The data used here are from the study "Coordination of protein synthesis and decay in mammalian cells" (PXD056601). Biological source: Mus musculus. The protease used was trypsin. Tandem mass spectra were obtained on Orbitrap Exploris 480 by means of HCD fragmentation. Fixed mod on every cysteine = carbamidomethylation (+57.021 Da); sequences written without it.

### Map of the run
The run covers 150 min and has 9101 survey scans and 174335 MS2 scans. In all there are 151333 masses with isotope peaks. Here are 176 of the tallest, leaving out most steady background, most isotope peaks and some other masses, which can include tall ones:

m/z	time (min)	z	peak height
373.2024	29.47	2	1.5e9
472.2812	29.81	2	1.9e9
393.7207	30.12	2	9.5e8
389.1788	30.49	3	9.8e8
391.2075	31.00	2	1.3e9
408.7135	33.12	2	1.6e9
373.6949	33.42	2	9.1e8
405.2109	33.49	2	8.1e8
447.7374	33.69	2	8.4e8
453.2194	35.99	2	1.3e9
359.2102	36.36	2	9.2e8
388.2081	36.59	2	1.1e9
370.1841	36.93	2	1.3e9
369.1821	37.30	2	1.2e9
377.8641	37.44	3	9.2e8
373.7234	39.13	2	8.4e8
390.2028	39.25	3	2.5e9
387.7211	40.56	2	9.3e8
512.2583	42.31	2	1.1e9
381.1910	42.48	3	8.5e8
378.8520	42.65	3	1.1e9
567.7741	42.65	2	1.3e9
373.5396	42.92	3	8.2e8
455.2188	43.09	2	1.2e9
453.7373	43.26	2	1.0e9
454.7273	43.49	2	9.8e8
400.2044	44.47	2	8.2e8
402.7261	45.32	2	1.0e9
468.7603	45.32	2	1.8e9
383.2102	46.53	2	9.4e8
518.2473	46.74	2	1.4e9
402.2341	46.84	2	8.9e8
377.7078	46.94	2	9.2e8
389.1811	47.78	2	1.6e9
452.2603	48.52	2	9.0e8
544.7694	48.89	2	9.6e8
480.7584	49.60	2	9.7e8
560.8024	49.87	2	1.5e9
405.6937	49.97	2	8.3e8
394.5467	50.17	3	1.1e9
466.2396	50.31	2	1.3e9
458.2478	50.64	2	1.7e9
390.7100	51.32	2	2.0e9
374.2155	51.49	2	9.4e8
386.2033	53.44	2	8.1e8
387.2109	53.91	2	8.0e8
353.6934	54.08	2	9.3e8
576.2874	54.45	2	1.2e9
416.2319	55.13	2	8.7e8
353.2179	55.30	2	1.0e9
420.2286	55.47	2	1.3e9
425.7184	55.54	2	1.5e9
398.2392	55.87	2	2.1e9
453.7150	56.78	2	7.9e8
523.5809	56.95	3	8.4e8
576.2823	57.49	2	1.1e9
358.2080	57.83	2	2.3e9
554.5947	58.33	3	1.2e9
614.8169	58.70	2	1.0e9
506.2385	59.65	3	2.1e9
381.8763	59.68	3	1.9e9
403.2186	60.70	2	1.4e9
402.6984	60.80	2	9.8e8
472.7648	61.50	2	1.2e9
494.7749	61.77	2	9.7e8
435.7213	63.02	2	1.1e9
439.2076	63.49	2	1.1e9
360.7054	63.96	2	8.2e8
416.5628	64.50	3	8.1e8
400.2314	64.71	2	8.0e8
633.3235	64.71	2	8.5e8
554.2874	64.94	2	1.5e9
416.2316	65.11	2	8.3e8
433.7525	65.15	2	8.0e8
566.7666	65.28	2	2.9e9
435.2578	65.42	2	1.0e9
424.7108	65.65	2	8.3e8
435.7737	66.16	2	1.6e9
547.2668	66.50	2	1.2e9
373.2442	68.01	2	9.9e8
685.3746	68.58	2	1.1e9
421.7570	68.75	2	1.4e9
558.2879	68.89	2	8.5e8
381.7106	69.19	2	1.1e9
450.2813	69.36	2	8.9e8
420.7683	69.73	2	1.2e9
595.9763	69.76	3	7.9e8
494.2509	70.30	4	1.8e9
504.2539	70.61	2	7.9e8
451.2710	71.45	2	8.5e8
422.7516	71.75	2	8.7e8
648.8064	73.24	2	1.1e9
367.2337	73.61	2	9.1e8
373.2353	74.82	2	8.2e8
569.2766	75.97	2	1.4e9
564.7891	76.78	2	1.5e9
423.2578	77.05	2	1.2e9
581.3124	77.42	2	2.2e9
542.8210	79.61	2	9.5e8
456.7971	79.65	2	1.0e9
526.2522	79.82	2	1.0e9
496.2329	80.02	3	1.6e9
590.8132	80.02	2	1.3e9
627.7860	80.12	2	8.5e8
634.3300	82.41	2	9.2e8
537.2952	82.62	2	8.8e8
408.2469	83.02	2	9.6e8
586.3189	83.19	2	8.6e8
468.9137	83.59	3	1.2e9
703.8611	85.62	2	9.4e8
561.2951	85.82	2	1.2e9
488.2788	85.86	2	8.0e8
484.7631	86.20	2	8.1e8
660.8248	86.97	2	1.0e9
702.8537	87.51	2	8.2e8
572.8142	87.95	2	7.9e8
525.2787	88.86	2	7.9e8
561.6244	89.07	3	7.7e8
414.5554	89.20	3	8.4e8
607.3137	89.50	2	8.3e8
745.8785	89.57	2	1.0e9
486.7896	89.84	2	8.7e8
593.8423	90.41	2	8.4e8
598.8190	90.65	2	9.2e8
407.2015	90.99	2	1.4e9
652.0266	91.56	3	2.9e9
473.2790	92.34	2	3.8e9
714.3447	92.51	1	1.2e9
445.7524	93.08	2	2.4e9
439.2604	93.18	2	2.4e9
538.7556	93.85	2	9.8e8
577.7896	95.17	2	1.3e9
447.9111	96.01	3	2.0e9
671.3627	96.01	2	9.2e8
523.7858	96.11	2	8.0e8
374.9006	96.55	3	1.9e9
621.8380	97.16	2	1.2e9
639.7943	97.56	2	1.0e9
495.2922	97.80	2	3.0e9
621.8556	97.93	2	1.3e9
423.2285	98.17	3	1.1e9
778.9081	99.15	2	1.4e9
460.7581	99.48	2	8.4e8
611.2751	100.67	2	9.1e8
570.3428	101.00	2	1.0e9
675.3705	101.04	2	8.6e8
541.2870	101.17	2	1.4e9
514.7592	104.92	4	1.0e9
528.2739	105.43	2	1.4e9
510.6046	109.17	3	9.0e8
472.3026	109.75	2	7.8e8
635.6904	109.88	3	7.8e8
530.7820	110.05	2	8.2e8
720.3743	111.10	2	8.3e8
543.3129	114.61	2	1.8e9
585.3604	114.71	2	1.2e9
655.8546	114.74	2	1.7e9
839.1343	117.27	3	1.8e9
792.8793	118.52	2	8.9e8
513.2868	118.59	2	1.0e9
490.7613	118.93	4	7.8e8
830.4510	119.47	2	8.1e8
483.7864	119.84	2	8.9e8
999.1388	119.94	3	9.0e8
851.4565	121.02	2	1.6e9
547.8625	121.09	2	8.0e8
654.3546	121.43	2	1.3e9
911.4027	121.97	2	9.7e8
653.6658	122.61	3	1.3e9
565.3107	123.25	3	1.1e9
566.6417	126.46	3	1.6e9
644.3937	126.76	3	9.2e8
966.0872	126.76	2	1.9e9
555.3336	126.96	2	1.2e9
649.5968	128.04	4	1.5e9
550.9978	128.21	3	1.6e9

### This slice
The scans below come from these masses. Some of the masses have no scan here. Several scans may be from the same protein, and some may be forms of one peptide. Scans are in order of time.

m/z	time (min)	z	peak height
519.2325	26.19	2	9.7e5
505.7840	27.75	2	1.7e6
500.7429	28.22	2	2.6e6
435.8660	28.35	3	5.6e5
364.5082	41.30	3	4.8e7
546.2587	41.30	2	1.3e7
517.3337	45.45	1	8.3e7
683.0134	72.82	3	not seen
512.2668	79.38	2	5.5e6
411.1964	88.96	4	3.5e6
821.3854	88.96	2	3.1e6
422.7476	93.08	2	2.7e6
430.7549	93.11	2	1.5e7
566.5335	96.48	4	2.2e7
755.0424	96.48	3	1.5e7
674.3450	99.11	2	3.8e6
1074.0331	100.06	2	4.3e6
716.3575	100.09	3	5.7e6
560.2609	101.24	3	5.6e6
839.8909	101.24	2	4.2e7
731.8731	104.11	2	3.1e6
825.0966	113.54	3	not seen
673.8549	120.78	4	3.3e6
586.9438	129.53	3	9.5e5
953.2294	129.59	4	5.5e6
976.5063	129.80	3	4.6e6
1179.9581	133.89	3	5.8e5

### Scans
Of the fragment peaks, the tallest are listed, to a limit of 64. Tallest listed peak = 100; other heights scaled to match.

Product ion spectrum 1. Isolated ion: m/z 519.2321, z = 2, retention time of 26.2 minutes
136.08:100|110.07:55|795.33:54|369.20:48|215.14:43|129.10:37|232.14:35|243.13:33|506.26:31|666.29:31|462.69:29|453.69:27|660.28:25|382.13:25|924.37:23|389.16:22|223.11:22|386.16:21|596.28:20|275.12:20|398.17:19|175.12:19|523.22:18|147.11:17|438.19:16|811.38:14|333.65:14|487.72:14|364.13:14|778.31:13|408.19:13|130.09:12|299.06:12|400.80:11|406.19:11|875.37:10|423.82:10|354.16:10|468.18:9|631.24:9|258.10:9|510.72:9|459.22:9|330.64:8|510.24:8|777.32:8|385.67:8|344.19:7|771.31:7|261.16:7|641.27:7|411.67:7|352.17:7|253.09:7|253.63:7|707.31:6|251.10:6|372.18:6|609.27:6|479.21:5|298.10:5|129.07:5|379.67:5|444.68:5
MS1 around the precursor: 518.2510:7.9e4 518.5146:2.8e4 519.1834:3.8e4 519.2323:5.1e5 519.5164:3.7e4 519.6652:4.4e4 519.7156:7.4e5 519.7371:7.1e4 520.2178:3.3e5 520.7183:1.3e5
Peptide matches:
1. LEECHHGR [almost certain, 99%]
Protein: Protein ITPRID2 (Itprid2, Q922B9)
Fragment matches:
* 110.07 = immonium H
* 175.12 = y1
* 215.14 = a2
* 232.14 = y2
* 243.13 = b2
* 253.63 = y4++
* 275.12 = int HH
* 298.10 = int CH
* 333.65 = y5++
* 352.17 = y3-NH3
* 369.20 = y3
* 372.18 = b3
* 389.16 = y6-H2O++
* 398.17 = y6++
* 453.69 = y7-H2O++
* 462.69 = y7++
* 506.26 = y4
* 510.72 = parent-NH3++
* 666.29 = y5
* 777.32 = y6-H2O
* 778.31 = y6-NH3
* 795.33 = y6
* 924.37 = y7
Probably co-isolated: YSQHDM[Oxidation]NK, charge 2, m/z 519.72; its peaks: y1 147.11, b2 251.10, y2 261.16, y3 408.19, y4 523.22, b5 631.24, y5 660.28

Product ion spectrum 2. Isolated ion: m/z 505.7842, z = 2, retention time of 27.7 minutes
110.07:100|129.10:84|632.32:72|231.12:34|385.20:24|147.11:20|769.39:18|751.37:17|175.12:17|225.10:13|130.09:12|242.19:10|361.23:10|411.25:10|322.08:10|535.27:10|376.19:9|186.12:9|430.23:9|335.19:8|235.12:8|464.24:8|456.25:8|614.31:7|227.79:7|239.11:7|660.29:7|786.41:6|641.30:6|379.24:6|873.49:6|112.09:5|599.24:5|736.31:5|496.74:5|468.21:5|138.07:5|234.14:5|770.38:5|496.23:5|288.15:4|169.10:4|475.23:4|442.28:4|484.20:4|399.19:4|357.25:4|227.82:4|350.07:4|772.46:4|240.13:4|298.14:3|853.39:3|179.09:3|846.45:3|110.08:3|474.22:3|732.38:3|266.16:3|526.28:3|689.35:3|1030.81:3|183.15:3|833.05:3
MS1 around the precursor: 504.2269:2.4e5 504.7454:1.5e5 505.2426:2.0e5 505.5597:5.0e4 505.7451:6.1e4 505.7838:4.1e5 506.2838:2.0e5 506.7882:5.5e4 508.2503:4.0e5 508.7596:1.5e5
Peptide matches:
1. LKHPAETSK [almost certain, 99%]
Protein: Major facilitator superfamily domain-containing protein 10 (Mfsd10, Q9D2V8)
Fragment matches:
* 110.07 = immonium H
* 129.10 = y1-H2O
* 130.09 = y1-NH3
* 147.11 = y1
* 169.10 = int PA
* 234.14 = y2
* 235.12 = int HP
* 242.19 = b2
* 266.16 = int KH
* 298.14 = int PAE
* 335.19 = y3
* 361.23 = b3-H2O
* 376.19 = y7-H2O++
* 379.24 = b3
* 385.20 = y7++
* 399.19 = int PAET
* 464.24 = y4
* 535.27 = y5
* 614.31 = y6-H2O
* 632.32 = y6
* 751.37 = y7-H2O
* 769.39 = y7
* 846.45 = b8-H2O

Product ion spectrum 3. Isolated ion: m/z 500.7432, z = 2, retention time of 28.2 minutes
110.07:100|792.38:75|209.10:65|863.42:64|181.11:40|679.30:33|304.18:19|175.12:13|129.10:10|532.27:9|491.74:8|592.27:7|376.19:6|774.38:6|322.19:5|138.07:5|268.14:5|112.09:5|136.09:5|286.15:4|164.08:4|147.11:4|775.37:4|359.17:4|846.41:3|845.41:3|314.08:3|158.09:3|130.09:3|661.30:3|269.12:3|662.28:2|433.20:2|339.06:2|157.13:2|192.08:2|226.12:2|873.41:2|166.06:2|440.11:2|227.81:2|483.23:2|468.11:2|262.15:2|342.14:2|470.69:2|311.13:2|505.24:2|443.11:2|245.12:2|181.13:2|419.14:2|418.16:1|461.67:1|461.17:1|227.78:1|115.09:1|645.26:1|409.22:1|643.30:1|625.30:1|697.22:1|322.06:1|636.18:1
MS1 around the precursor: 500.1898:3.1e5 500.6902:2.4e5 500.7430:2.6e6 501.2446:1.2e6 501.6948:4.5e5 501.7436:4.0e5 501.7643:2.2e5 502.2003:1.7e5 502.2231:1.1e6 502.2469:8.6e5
Peptide matches:
1. HALSSENSR [almost certain, 99%]
Protein: Oxysterol-binding protein (Osbpl3, D3Z194)
Fragment matches:
* 110.07 = immonium H
* 112.09 = immonium R-NH3
* 158.09 = y1-NH3
* 175.12 = y1
* 181.11 = a2
* 209.10 = b2
* 245.12 = y2-NH3
* 262.15 = y2
* 304.18 = b3-H2O
* 322.19 = b3
* 359.17 = y3-NH3
* 376.19 = y3
* 409.22 = b4
* 418.16 = int SSEN
* 491.74 = parent-H2O++
* 505.24 = y4
* 592.27 = y5
* 625.30 = b6
* 661.30 = y6-H2O
* 679.30 = y6
* 774.38 = y7-H2O
* 792.38 = y7
* 845.41 = y8-H2O
* 846.41 = y8-H2O 13C
* 863.42 = y8

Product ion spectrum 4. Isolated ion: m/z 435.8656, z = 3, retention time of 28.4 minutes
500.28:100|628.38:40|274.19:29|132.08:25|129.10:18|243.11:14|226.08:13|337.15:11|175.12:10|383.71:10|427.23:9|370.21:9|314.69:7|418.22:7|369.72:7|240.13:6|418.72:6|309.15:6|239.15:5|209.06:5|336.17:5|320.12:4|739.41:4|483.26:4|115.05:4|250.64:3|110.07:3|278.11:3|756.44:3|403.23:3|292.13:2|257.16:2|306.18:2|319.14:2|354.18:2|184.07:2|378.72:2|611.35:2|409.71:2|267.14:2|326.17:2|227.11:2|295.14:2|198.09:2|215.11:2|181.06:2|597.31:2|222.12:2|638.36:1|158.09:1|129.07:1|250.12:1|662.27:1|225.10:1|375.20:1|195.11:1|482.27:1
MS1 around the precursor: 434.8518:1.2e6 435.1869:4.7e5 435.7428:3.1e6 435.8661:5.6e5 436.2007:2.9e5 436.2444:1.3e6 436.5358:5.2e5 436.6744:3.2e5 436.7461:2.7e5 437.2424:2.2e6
Peptide matches:
1. LQNCKDDEQR [about even, 60%]
Protein: Oxysterol-binding protein-related protein 9 (Osbpl9, A2A8Z1), if the peptide is right
Fragment matches:
* 158.09 = y1-NH3
* 175.12 = y1
* 662.27 = y5
Probably co-isolated: NQKPEVR, charge 2, m/z 435.74; its peaks: b2 243.11, y2 274.19, y3 403.23, y4 500.28, y5 628.38, y6 756.44

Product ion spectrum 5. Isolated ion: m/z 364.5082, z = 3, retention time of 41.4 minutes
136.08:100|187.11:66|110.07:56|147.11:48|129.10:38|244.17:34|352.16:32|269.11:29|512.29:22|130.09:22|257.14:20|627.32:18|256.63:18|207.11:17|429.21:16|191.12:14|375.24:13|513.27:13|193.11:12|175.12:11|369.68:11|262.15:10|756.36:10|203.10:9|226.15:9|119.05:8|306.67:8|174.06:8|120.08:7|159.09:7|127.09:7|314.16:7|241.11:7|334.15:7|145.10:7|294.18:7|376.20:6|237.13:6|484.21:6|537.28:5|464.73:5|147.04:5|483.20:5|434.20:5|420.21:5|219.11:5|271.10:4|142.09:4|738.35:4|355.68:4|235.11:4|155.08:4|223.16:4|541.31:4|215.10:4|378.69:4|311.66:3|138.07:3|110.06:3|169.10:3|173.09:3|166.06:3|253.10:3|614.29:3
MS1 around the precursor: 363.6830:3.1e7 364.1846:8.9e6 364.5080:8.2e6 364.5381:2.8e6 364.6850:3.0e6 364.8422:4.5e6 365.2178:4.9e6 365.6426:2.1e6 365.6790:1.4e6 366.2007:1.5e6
Peptide matches:
1. YATEDHLSR [almost certain, 99%]
Protein: Transmembrane 4 L6 family member 1 (Tm4sf1, Q64302)
Fragment matches:
* 110.07 = immonium H
* 136.08 = immonium Y
* 175.12 = y1
* 207.11 = a2
* 235.11 = b2
* 262.15 = y2
* 314.16 = y5++
* 369.68 = y6-H2O++
* 378.69 = y6++
* 420.21 = y7-H2O++
* 429.21 = y7++
* 464.73 = y8++
* 512.29 = y4
* 627.32 = y5
* 738.35 = y6-H2O
* 756.36 = y6

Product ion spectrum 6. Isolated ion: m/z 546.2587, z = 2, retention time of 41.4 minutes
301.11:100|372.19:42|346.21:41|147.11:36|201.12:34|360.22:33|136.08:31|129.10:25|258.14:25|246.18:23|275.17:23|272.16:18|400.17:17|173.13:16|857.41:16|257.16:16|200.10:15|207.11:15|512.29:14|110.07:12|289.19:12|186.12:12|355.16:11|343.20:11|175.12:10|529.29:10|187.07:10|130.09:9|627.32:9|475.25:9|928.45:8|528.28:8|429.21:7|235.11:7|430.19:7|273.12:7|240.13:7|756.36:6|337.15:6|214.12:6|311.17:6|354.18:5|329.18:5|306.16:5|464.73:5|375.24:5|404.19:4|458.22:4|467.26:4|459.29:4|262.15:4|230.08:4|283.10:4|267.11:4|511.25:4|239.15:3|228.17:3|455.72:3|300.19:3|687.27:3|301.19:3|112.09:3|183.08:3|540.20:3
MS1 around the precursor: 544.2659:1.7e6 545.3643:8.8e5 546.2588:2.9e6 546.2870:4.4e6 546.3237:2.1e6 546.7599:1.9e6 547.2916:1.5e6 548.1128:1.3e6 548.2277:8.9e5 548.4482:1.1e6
The same neutral mass as scan 5, at another charge and at about the same time. Shared peaks include that scan's b2, y1, y2, y4, y5, y6, y7++ and y8++.
Peptide matches:
1. YATEDHLSR [almost certain, 99%]
Protein: Transmembrane 4 L6 family member 1 (Tm4sf1, Q64302)
Fragment matches:
* 110.07 = immonium H
* 112.09 = immonium R-NH3
* 136.08 = immonium Y
* 175.12 = y1
* 207.11 = a2
* 235.11 = b2
* 262.15 = y2
* 375.24 = y3
* 429.21 = y7++
* 455.72 = y8-H2O++
* 464.73 = y8++
* 512.29 = y4
* 627.32 = y5
* 756.36 = y6
* 857.41 = y7
* 928.45 = y8

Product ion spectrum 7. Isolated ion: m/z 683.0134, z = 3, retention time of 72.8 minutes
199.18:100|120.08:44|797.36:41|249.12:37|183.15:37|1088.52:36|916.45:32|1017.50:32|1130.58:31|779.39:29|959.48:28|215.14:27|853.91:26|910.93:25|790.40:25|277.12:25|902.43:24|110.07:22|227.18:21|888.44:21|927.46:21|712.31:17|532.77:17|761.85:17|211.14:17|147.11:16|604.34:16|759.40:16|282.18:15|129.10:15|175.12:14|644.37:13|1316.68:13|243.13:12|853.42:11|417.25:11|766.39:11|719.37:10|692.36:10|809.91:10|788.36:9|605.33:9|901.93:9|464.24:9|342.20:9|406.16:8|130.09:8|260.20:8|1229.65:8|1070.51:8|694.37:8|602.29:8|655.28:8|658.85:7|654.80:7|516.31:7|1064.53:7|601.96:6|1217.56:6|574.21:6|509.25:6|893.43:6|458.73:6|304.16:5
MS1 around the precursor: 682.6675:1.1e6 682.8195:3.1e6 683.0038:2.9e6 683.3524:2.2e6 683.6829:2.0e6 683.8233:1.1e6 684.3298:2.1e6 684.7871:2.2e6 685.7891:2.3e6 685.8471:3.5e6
Peptide matches:
1. LIDSSGSASVLTHSSSGNSLK [almost certain, 99%]
Protein: Oxysterol-binding protein-related protein 9 (Osbpl9, A2A8Z1)
Fragment matches:
* 110.07 = immonium H
* 129.10 = y1-H2O
* 130.09 = y1-NH3
* 147.11 = y1
* 199.18 = a2
* 215.14 = int LT
* 227.18 = b2
* 260.20 = y2
* 342.20 = b3
* 458.73 = y9++
* 509.25 = y10++
* 658.85 = y13++
* 692.36 = y7
* 694.37 = y14++
* 766.39 = y16++
* 779.39 = y8
* 809.91 = y17++
* 853.42 = y18++
* 901.93 = y19-H2O++
* 910.93 = y19++
* 916.45 = y9
* 1017.50 = y10
* 1130.58 = y11
* 1229.65 = y12
* 1316.68 = y13
Probably co-isolated: FEEAEDQVLER, charge 2, m/z 682.82; its peaks: y1 175.12, b2 277.12, y2 304.16, b3 406.16, y3 417.25, y4 516.31, y5 644.37, y6 759.40, y7 888.44, y8 959.48, y9 1088.52, y10 1217.56

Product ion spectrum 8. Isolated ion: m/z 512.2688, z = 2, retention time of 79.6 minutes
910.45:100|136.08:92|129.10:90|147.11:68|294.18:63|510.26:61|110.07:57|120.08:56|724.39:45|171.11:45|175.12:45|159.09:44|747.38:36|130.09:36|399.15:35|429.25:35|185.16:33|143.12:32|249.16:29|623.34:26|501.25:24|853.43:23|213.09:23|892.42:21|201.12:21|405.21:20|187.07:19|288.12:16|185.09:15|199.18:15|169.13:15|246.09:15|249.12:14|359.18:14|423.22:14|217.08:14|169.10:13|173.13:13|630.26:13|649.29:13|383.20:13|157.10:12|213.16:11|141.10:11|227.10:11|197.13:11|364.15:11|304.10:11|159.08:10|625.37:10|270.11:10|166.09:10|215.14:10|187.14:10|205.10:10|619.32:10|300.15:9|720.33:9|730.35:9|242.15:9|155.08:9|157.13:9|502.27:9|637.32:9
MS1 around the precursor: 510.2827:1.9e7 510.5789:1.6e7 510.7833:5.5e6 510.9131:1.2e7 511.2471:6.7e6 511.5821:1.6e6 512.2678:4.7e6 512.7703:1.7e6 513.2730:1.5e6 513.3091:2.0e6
Peptide matches:
1. LGETLSEFK [almost certain, 99%]
Protein: Ubiquitin carboxyl-terminal hydrolase isozyme L5 (Uchl5, Q9WUP7)
Fragment matches:
* 120.08 = immonium F
* 129.10 = y1-H2O
* 130.09 = y1-NH3
* 143.12 = a2
* 147.11 = y1
* 171.11 = b2
* 270.11 = int GET-H2O
* 288.12 = int GET
* 294.18 = y2
* 300.15 = b3
* 364.15 = int SEF
* 383.20 = b4-H2O
* 405.21 = y3-H2O
* 423.22 = y3
* 510.26 = y4
* 623.34 = y5
* 724.39 = y6
* 730.35 = b7
* 853.43 = y7
* 910.45 = y8

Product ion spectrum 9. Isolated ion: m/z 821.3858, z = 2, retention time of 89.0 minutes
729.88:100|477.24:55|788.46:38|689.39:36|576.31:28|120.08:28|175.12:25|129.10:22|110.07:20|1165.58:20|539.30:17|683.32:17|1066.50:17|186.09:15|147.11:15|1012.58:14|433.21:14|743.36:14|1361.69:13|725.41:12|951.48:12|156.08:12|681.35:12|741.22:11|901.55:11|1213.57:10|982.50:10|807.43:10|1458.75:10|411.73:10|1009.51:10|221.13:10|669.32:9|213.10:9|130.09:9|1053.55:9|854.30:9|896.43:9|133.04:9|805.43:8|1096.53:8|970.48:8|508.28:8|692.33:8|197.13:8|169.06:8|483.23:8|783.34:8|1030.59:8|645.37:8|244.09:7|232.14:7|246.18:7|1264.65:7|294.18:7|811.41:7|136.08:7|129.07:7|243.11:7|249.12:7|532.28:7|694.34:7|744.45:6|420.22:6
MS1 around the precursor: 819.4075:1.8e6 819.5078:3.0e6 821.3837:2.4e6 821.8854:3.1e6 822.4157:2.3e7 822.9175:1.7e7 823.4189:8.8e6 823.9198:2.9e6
Peptide matches:
1. KSDIDEIVLVGGSTR + an iron(III) ion in place of three protons (+52.911 Da) (site open) [highly likely, 90%]
Protein: Endoplasmic reticulum chaperone BiP (Hspa5, P20029)
Fragment matches:
* 175.12 = y1
* 420.22 = y4
* 477.24 = y5
* 576.31 = y6
* 689.39 = y7
* 741.22 = b6
* 788.46 = y8
* 854.30 = b7
* 901.55 = y9
* 1012.58 = y10-H2O
* 1030.59 = y10

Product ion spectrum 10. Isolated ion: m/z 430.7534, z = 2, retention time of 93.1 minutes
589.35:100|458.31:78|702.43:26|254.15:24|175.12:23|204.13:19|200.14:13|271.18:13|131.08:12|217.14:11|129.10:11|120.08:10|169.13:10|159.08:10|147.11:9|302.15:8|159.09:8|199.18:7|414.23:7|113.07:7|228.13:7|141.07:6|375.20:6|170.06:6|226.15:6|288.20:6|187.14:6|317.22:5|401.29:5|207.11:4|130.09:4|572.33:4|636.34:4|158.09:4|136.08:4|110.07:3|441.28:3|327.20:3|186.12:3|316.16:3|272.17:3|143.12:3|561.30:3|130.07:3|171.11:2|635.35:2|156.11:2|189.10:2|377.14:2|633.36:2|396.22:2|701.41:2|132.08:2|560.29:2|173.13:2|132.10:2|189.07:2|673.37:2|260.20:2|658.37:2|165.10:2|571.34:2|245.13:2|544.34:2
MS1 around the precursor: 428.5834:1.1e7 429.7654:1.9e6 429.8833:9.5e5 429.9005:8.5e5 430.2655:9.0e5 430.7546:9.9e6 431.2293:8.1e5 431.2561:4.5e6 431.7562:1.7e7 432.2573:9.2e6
Peptide matches:
1. GTIMGILR [almost certain, 99%]
Protein: Major facilitator superfamily domain-containing protein 10 (Mfsd10, Q9D2V8)
Fragment matches:
* 131.08 = a2
* 141.07 = b2-H2O
* 143.12 = int GI-CO
* 158.09 = y1-NH3
* 159.08 = b2
* 171.11 = int GI
* 175.12 = y1
* 189.07 = int MG
* 217.14 = int IM-CO
* 245.13 = int IM
* 254.15 = b3-H2O
* 271.18 = y2-NH3
* 288.20 = y2
* 302.15 = int IMG
* 401.29 = y3
* 441.28 = y4-NH3
* 458.31 = y4
* 572.33 = y5-NH3
* 589.35 = y5
* 702.43 = y6

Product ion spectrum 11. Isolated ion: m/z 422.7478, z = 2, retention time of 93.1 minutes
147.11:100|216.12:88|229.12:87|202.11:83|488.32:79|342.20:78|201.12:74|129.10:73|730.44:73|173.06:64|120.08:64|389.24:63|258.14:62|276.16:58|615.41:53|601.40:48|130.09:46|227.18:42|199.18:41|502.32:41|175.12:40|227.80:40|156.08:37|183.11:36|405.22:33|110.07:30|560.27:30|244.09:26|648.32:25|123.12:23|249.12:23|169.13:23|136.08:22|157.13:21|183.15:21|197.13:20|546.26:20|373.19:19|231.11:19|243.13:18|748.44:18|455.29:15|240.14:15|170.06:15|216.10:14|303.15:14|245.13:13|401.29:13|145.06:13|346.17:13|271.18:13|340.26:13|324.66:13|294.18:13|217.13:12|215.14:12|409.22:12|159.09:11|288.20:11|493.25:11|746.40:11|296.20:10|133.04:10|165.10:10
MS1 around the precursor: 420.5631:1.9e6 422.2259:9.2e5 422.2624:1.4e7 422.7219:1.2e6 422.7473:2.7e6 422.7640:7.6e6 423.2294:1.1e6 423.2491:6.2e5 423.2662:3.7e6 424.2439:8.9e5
Peptide matches:
1. DGALSLLR [almost certain, 99%]
Protein: Ethanolamine kinase 1 (Etnk1, Q9D4V0)
Fragment matches:
* 145.06 = a2
* 173.06 = b2
* 175.12 = y1
* 216.10 = a3
* 244.09 = b3
* 271.18 = y2-NH3
* 288.20 = y2
* 401.29 = y3
* 488.32 = y4
* 601.40 = y5

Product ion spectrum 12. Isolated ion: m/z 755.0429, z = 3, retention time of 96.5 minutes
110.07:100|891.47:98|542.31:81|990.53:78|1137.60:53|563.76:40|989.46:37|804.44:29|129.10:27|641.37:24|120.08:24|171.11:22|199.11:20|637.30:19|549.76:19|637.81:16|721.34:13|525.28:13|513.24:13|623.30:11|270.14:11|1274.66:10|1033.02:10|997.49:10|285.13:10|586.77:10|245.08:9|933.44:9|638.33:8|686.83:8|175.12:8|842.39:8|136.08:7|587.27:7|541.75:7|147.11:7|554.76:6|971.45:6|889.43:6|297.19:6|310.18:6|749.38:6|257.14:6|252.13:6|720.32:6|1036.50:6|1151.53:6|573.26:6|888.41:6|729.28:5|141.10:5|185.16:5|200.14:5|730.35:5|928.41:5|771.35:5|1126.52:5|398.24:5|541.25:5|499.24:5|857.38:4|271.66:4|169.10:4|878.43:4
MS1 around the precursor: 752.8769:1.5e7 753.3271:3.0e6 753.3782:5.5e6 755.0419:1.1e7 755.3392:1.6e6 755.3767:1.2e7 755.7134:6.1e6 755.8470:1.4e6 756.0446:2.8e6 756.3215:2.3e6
Peptide matches:
1. TPAKEEDAFHFVSYVPVNGR [almost certain, 99%]
Protein: Ubiquitin carboxyl-terminal hydrolase isozyme L5 (Uchl5, Q9WUP7)
Fragment matches:
* 110.07 = immonium H
* 120.08 = immonium F
* 136.08 = immonium Y
* 141.10 = int PA-CO
* 169.10 = int PA
* 171.11 = a2
* 175.12 = y1
* 199.11 = b2
* 200.14 = int AK
* 252.13 = b3-H2O
* 257.14 = int FH-CO
* 270.14 = b3
* 271.66 = y5++
* 285.13 = int FH
* 297.19 = int PAK
* 398.24 = b4
* 525.28 = y5-NH3
* 542.31 = y5
* 554.76 = b10-H2O++
* 563.76 = b10++
* 637.30 = b11++
* 641.37 = y6
* 686.83 = b12++
* 721.34 = b13-H2O++
* 730.35 = b13++
* 771.35 = b7
* 804.44 = y7
* 842.39 = b8
* 891.47 = y8
* 933.44 = y16++
* 971.45 = b9-H2O
* 989.46 = b9
* 990.53 = y9
* 997.49 = y17++
* 1033.02 = y18++
* 1126.52 = b10
* 1137.60 = y10
* 1274.66 = y11
Probably co-isolated: EDLDSAEYYLYK, charge 2, m/z 754.84; its peaks: y1 147.11, b2 245.08, y2 310.18, y5 749.38, y6 878.43, y8 1036.50, y9 1151.53

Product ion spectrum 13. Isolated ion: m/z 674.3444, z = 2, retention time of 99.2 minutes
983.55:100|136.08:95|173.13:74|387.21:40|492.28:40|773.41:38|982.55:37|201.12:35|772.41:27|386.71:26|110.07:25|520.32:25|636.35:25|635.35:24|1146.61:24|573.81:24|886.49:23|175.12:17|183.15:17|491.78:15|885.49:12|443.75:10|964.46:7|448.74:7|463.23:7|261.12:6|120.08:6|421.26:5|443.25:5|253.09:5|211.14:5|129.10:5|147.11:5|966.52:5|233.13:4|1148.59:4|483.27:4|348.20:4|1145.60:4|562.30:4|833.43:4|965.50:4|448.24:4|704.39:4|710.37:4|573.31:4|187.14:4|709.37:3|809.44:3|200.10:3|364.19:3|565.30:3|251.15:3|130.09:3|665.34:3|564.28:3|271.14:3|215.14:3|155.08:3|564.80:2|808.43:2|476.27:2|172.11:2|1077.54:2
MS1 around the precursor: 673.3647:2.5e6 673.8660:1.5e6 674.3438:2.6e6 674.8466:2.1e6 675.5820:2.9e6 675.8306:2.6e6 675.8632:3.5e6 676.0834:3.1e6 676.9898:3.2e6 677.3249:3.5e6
Peptide matches:
1. QAAIMELDDTLK [more likely than not, 80%]
Protein: Serine/threonine-protein phosphatase 2A catalytic subunit alpha isoform (Ppp2ca, P63330) (or a close relative), if the peptide is right
Fragment matches:
* 129.10 = y1-H2O
* 130.09 = y1-NH3
* 147.11 = y1
* 172.11 = a2
* 200.10 = b2
* 271.14 = b3
* 476.27 = y4
* 665.34 = parent-H2O++
* 704.39 = y6
* 833.43 = y7
* 964.46 = y8
* 1077.54 = y9
* 1148.59 = y10

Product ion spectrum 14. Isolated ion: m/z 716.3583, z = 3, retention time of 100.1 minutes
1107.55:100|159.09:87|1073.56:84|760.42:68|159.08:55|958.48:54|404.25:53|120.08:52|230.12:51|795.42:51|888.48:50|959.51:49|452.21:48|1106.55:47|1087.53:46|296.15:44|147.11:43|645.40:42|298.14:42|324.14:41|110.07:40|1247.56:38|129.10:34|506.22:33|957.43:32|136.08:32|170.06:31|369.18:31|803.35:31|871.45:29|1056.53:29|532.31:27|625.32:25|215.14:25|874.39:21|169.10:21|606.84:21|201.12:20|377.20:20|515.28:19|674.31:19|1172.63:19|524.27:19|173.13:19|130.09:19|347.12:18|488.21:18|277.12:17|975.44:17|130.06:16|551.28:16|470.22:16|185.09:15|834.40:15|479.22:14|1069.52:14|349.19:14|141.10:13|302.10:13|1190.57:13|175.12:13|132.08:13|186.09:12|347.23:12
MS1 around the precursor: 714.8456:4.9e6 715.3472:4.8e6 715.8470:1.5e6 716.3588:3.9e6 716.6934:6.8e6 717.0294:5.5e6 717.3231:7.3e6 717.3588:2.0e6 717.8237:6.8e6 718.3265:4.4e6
Peptide matches:
1. TGAFEPAEATVNAQDLQGSLK [almost certain, 99%]
Protein: Notchless protein homolog 1 (Nle1, Q8VEJ4)
Fragment matches:
* 120.08 = immonium F
* 129.10 = y1-H2O
* 130.09 = y1-NH3
* 141.10 = int PA-CO
* 147.11 = y1
* 159.08 = b2
* 169.10 = int PA
* 173.13 = int TV-CO
* 186.09 = int NA
* 201.12 = int TV
* 230.12 = b3
* 277.12 = int FE
* 298.14 = int EPA
* 347.23 = y3
* 369.18 = int PAEA
* 404.25 = y4
* 470.22 = int PAEAT
* 488.21 = b5-H2O
* 506.22 = b5
* 515.28 = y5-NH3
* 532.31 = y5
* 645.40 = y6
* 760.42 = y7
* 803.35 = b8
* 871.45 = y8-NH3
* 874.39 = b9
* 888.48 = y8
* 957.43 = b10-H2O
* 959.51 = y9
* 975.44 = b10
* 1056.53 = y10-NH3
* 1073.56 = y10
* 1172.63 = y11
Probably co-isolated: WCEYGLTFTEK, charge 2, m/z 717.32; its peaks: b2 347.12, y4 524.27, y5 625.32, y7 795.42, y9 1087.53, y10 1247.56

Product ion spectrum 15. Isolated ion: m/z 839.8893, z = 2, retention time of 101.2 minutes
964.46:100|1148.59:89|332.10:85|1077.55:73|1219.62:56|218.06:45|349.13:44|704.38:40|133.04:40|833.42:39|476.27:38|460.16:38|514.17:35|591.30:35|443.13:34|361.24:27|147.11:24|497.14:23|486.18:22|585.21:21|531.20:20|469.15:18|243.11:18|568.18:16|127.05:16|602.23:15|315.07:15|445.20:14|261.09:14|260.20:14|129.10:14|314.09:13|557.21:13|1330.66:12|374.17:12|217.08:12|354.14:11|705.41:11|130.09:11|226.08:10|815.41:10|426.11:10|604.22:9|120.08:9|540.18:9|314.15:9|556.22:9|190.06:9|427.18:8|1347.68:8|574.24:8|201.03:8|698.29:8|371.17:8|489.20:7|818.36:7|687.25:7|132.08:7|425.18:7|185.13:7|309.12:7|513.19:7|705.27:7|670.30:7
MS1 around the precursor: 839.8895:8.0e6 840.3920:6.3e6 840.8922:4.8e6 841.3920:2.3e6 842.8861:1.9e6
Peptide matches:
1. CGNQAAIMELDDTLK [almost certain, 99%]
Protein: Serine/threonine-protein phosphatase 2A catalytic subunit alpha isoform (Ppp2ca, P63330) (or a close relative)
Fragment matches:
* 129.10 = y1-H2O
* 130.09 = y1-NH3
* 133.04 = a1
* 147.11 = y1
* 185.13 = int AI
* 190.06 = a2
* 218.06 = b2
* 243.11 = int NQ
* 260.20 = y2
* 261.09 = int ME
* 314.09 = b3-H2O
* 314.15 = int NQA
* 315.07 = b3-NH3
* 332.10 = b3
* 361.24 = y3
* 371.17 = int GNQA
* 374.17 = int IME
* 443.13 = b4-NH3
* 460.16 = b4
* 476.27 = y4
* 489.20 = int MELD
* 513.19 = b5-H2O
* 514.17 = b5-NH3
* 531.20 = b5
* 574.24 = a6
* 585.21 = b6-NH3
* 591.30 = y5
* 602.23 = b6
* 698.29 = b7-NH3
* 704.38 = y6
* 815.41 = y7-H2O
* 833.42 = y7
* 964.46 = y8
* 1077.55 = y9
* 1148.59 = y10
* 1219.62 = y11
* 1330.66 = y12-NH3
* 1347.68 = y12

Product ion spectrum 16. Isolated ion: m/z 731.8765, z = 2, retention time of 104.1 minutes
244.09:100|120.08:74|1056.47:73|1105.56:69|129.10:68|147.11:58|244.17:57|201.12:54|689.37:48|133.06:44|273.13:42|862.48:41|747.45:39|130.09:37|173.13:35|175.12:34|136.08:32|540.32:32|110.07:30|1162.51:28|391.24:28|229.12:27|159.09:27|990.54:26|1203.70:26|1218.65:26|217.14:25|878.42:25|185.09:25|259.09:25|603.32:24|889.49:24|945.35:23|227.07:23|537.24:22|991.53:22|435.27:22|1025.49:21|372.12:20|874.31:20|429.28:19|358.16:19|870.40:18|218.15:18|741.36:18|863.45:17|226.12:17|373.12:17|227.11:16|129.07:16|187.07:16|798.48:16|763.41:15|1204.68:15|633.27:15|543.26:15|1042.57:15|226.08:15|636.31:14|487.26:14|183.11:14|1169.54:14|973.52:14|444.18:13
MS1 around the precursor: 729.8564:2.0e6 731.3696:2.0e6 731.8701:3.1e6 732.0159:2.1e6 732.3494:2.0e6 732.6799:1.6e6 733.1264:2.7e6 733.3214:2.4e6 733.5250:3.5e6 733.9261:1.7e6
Peptide matches:
1. DQIDQDAQIFIR with an M+1 precursor [almost certain, 99%]
Protein: Syntaxin-18 (Stx18, Q8VDS8)
Fragment matches:
* 120.08 = immonium F
* 175.12 = y1
* 226.08 = b2-H2O
* 227.07 = b2-NH3
* 244.09 = b2
* 435.27 = y3
* 487.26 = y8-NH3++
* 747.45 = y6
* 862.48 = y7
* 973.52 = y8-NH3
* 990.54 = y8
* 1105.56 = y9
* 1218.65 = y10

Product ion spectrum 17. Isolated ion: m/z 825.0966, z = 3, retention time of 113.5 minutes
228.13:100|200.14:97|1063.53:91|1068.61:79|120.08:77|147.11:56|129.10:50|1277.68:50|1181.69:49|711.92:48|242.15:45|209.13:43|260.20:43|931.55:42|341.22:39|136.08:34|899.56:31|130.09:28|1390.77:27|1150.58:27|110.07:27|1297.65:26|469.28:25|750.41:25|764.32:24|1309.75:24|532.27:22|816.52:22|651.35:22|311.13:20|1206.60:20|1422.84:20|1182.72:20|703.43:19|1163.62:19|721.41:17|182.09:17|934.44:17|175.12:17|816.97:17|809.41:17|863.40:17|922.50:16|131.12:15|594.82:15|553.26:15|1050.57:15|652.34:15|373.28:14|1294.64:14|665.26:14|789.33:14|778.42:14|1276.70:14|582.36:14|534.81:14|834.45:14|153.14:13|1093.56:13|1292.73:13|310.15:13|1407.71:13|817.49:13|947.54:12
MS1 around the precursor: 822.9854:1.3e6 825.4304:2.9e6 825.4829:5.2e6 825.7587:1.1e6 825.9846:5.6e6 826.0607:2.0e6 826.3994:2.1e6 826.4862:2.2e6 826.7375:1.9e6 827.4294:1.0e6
Peptide matches:
1. HTLQLQGLDSGFIPSVQDFDKK [highly likely, 90%]
Protein: Oxysterol-binding protein-related protein 9 (Osbpl9, A2A8Z1)
Fragment matches:
* 110.07 = immonium H
* 120.08 = immonium F
* 129.10 = y1-H2O
* 130.09 = y1-NH3
* 147.11 = y1
* 532.27 = y9++
* 652.34 = y5
* 721.41 = b6
* 778.42 = b7
* 1063.53 = y9
* 1093.56 = b10
* 1150.58 = b11
* 1297.65 = b12
Probably co-isolated: NILQLHDLTTGALLK, charge 2, m/z 825.48; its peaks: b2 228.13, y2 260.20, b3 341.22, y3 373.28, b4 469.28, b5 582.36, y7 703.43, y8 816.52, b7 834.45, y9 931.55, b8 947.54, y10 1068.61, y11 1181.69, b12 1277.68, y12 1309.75, b13 1390.77

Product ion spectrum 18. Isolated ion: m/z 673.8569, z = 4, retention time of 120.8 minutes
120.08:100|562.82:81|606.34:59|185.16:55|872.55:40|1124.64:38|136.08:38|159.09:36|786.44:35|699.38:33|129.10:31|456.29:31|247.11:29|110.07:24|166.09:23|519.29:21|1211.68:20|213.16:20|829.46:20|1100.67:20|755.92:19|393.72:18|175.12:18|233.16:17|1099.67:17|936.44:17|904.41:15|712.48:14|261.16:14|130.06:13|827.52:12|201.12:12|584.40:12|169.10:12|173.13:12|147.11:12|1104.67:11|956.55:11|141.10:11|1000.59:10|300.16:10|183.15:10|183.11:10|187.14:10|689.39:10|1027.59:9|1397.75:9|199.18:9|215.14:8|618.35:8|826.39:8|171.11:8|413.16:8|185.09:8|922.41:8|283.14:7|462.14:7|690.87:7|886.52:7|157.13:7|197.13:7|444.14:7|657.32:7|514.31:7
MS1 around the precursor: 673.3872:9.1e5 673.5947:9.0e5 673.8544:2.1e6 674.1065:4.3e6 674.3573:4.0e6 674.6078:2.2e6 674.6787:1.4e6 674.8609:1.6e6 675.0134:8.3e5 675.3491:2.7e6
Peptide matches:
1. LVSGSDDFTLFLWSPAEDKKPLAR [almost certain, 99%]
Protein: Notchless protein homolog 1 (Nle1, Q8VEJ4)
Fragment matches:
* 120.08 = immonium F
* 141.10 = int PA-CO
* 159.09 = immonium W
* 169.10 = int PA
* 175.12 = y1
* 185.09 = int SP
* 185.16 = a2
* 187.14 = int TL-CO
* 197.13 = int TL-H2O
* 213.16 = b2
* 215.14 = int TL
* 233.16 = int LF-CO
* 261.16 = int LF
* 413.16 = int PAED
* 456.29 = y4
* 514.31 = y9++
* 562.82 = y10++
* 584.40 = y5
* 606.34 = y11++
* 690.87 = y12-NH3++
* 699.38 = y12++
* 712.48 = y6
* 755.92 = y13++
* 829.46 = y14++
* 904.41 = b9-H2O
* 922.41 = b9
* 956.55 = y8
* 1027.59 = y9
* 1124.64 = y10
* 1211.68 = y11
* 1397.75 = y12

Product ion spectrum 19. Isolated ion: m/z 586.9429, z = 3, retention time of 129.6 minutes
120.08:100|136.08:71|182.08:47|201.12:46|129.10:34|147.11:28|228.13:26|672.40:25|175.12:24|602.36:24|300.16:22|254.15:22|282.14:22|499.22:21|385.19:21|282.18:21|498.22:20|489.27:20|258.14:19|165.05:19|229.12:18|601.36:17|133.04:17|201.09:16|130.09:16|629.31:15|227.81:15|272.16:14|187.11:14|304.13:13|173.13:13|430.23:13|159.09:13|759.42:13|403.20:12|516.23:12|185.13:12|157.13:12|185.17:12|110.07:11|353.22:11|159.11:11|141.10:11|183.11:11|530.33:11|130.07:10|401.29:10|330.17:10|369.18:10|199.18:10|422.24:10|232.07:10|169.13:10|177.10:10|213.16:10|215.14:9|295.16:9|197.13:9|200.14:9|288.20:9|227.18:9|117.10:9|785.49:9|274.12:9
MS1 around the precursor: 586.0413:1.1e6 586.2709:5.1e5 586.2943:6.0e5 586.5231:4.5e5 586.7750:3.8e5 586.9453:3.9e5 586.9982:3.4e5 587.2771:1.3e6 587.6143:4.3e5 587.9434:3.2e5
Peptide matches: unidentified

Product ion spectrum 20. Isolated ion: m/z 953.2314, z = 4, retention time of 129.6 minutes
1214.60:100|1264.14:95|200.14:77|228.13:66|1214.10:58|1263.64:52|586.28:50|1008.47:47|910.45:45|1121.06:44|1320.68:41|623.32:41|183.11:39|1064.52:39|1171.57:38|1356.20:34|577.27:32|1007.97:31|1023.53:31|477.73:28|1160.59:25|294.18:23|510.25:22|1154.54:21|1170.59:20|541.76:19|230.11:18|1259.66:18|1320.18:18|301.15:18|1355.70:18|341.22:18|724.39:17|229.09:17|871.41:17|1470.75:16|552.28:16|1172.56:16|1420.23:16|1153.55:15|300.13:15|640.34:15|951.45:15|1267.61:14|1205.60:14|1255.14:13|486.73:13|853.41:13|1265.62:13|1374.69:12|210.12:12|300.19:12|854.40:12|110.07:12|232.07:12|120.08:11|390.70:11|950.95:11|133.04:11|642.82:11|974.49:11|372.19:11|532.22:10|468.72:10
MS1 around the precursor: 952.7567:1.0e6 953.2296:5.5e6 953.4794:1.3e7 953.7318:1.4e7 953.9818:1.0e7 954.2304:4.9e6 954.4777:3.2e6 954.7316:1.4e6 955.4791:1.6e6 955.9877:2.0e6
Against scan 8, this peptide measures about 2786.37 Da heavier. Recurring here: scan 8's y2, y4, y6 and y8.
Peptide matches:
1. QVINNACATQAIVSVLLNCTHQDVHLGETLSEFK [almost certain, 99%]
Protein: Ubiquitin carboxyl-terminal hydrolase isozyme L5 (Uchl5, Q9WUP7)
Fragment matches:
* 110.07 = immonium H
* 120.08 = immonium F
* 133.04 = immonium C(cam)
* 200.14 = a2
* 210.12 = b2-H2O
* 228.13 = b2
* 229.09 = int NN
* 230.11 = int TQ
* 232.07 = int AC
* 294.18 = y2
* 300.13 = int NNA
* 300.19 = int IVS
* 301.15 = int ATQ
* 341.22 = b3
* 372.19 = int ATQA
* 510.25 = y4
* 552.28 = b5-NH3
* 623.32 = b6-NH3
* 640.34 = b6
* 724.39 = y6
* 853.41 = b8-H2O
* 854.40 = b8-NH3
* 871.41 = b8
* 910.45 = y8
* 950.95 = y16++
* 951.45 = y16++ 13C
* 1007.97 = y17++
* 1008.47 = y17++ 13C
* 1023.53 = y9
* 1064.52 = y18++
* 1121.06 = y19++
* 1153.55 = b11-H2O
* 1154.54 = b11-NH3
* 1160.59 = y10
* 1170.59 = y20++
* 1171.57 = b11
* 1205.60 = y21-NH3++
* 1214.10 = y21++
* 1214.60 = y21++ 13C
* 1255.14 = y22-NH3++
* 1259.66 = y11
* 1263.64 = y22++
* 1264.14 = y22++ 13C
* 1267.61 = b12-NH3
* 1320.18 = y23++
* 1320.68 = y23++ 13C
* 1355.70 = y24++
* 1356.20 = y24++ 13C
* 1374.69 = y12
* 1470.75 = b14

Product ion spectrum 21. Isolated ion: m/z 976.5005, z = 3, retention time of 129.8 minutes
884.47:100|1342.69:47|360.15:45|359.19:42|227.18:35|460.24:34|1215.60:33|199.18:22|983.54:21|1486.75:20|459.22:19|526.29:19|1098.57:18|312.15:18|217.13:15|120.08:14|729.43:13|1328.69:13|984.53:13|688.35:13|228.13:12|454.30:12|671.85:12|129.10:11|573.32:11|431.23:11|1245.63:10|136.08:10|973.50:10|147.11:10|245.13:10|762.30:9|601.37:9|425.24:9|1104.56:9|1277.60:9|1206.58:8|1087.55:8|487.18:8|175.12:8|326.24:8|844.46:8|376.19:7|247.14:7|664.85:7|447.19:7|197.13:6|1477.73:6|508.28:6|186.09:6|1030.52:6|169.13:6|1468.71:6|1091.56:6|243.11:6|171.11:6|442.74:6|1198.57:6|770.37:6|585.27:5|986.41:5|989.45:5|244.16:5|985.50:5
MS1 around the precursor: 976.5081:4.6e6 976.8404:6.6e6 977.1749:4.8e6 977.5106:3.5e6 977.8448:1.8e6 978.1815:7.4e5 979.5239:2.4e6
Peptide matches:
1. LLVQFQDEGGQLLGSPFDVPVDITPDK [almost certain, 99%]
Protein: Notchless protein homolog 1 (Nle1, Q8VEJ4)
Fragment matches:
* 120.08 = immonium F
* 129.10 = y1-H2O
* 147.11 = y1
* 169.13 = int VP-CO
* 171.11 = int LG
* 186.09 = int GQ
* 197.13 = int VP
* 199.18 = a2
* 217.13 = int PF-CO
* 227.18 = b2
* 228.13 = int VQ
* 243.11 = int GGQ
* 245.13 = int PF
* 312.15 = int DVP
* 326.24 = b3
* 359.19 = y3
* 360.15 = int PFD
* 425.24 = int PVDI
* 442.74 = y8++
* 447.19 = int SPFD
* 454.30 = b4
* 459.22 = int PFDV
* 460.24 = y4
* 526.29 = int PVDIT
* 573.32 = y5
* 601.37 = b5
* 671.85 = y12++
* 688.35 = y6
* 729.43 = b6
* 844.46 = b7
* 884.47 = y8
* 973.50 = b8
* 983.54 = y9
* 1030.52 = b9
* 1087.55 = b10
* 1098.57 = y10
* 1198.57 = b11-NH3
* 1215.60 = b11
* 1245.63 = y11
* 1328.69 = b12
* 1342.69 = y12
* 1468.71 = y14-H2O
* 1486.75 = y14

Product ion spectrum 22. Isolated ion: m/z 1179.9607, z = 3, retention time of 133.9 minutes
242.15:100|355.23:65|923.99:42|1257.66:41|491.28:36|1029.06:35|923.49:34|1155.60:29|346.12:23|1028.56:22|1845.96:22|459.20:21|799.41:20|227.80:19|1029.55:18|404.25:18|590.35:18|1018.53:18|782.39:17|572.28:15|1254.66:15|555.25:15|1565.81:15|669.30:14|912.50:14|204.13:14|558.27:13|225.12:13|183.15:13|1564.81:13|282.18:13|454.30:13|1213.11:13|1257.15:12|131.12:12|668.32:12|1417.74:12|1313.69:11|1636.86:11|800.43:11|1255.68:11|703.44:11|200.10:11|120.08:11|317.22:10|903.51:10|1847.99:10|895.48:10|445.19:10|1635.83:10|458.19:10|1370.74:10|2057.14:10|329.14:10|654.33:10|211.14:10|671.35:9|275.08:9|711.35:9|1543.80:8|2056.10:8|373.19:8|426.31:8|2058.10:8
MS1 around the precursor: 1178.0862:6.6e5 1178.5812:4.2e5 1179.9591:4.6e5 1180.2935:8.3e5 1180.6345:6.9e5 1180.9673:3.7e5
Peptide matches:
1. LQLVCNALLAQEEPLPLAFYVHDAEIVSSLGK [almost certain, 99%]
Protein: Notchless protein homolog 1 (Nle1, Q8VEJ4)
Fragment matches:
* 120.08 = immonium F
* 183.15 = int PL-CO
* 200.10 = int AQ
* 204.13 = y2
* 211.14 = int PL
* 225.12 = b2-NH3
* 242.15 = b2
* 275.08 = int CN
* 282.18 = int PLA
* 317.22 = y3
* 329.14 = int AQE
* 346.12 = int CNA
* 355.23 = b3
* 373.19 = int LVC
* 404.25 = y4
* 426.31 = a4
* 445.19 = int VCNA
* 454.30 = b4
* 458.19 = int AQEE
* 459.20 = int CNAL
* 491.28 = y5
* 590.35 = y6
* 703.44 = y7
* 711.35 = b6-NH3
* 782.39 = b7-NH3
* 799.41 = b7
* 895.48 = b8-NH3
* 903.51 = y9
* 912.50 = b8
* 923.49 = y17++
* 923.99 = y17++ 13C
* 1018.53 = y10
* 1028.56 = y19++
* 1029.06 = y19++ 13C
* 1155.60 = y11
* 1213.11 = y22-NH3++
* 1254.66 = y12
* 1257.15 = y23++
* 1313.69 = y24++
* 1417.74 = y13
* 1564.81 = y14
* 1565.81 = y14 13C
* 1635.83 = y15
* 1845.96 = y17
* 2056.10 = y19

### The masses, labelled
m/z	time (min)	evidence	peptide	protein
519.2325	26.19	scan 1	LEECHHGR	Itprid2
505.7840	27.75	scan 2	LKHPAETSK	Mfsd10
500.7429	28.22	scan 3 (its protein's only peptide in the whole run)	HALSSENSR	Osbpl3 (rests on one peptide)
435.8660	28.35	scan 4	LQNCKDDEQR (uncertain)	Osbpl9, if the peptide is right
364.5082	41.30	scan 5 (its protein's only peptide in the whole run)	YATEDHLSR	Tm4sf1 (rests on one peptide)
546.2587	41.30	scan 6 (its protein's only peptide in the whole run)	YATEDHLSR	Tm4sf1 (rests on one peptide)
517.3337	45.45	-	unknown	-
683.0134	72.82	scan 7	LIDSSGSASVLTHSSSGNSLK	Osbpl9
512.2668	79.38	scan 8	LGETLSEFK	Uchl5
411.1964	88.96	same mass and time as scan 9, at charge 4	KSDIDEIVLVGGSTR + an iron(III) ion in place of three protons (+52.911 Da) (site open)	Hspa5
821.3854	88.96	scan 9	KSDIDEIVLVGGSTR plus an iron(III) ion in place of three protons (+52.911 Da), site not determined	Hspa5
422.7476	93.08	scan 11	DGALSLLR	Etnk1
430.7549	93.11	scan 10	GTIMGILR	Mfsd10
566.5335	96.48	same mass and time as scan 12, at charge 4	TPAKEEDAFHFVSYVPVNGR	Uchl5
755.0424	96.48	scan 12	TPAKEEDAFHFVSYVPVNGR	Uchl5
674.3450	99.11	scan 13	QAAIMELDDTLK (uncertain)	Ppp2ca (or a close relative), if the peptide is right
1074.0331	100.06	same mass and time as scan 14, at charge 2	TGAFEPAEATVNAQDLQGSLK	Nle1
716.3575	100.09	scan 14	TGAFEPAEATVNAQDLQGSLK	Nle1
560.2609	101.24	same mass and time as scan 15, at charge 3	CGNQAAIMELDDTLK	Ppp2ca (or a close relative)
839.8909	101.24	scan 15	CGNQAAIMELDDTLK	Ppp2ca (or a close relative)
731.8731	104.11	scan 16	DQIDQDAQIFIR with an M+1 precursor	Stx18
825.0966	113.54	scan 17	HTLQLQGLDSGFIPSVQDFDKK	Osbpl9
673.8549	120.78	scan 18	LVSGSDDFTLFLWSPAEDKKPLAR	Nle1
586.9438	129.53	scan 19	unknown	-
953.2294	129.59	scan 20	QVINNACATQAIVSVLLNCTHQDVHLGETLSEFK	Uchl5
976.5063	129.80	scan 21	LLVQFQDEGGQLLGSPFDVPVDITPDK	Nle1
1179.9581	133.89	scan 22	LQLVCNALLAQEEPLPLAFYVHDAEIVSSLGK	Nle1

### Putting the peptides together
- Scans 2 and 10: 2 peptides of Major facilitator superfamily domain-containing protein 10 (Mfsd10, Q9D2V8). These scans cover residues 395-402 and 446-454 of its 456 residues.
- Scans 7 and 17: 2 peptides of Oxysterol-binding protein-related protein 9 (Osbpl9, A2A8Z1). These scans cover residues 101-122 and 311-331 of its 736 residues. Scan 4 may belong here too.
- Scans 8, 12 and 20: 3 peptides of Ubiquitin carboxyl-terminal hydrolase isozyme L5 (Uchl5, Q9WUP7). These scans cover residues 82-115 and 155-174 of its 329 residues.
- Scans 14, 18, 21 and 22: 4 peptides of Notchless protein homolog 1 (Nle1, Q8VEJ4). These scans cover residues 17-75, 303-323 and 344-367 of its 485 residues.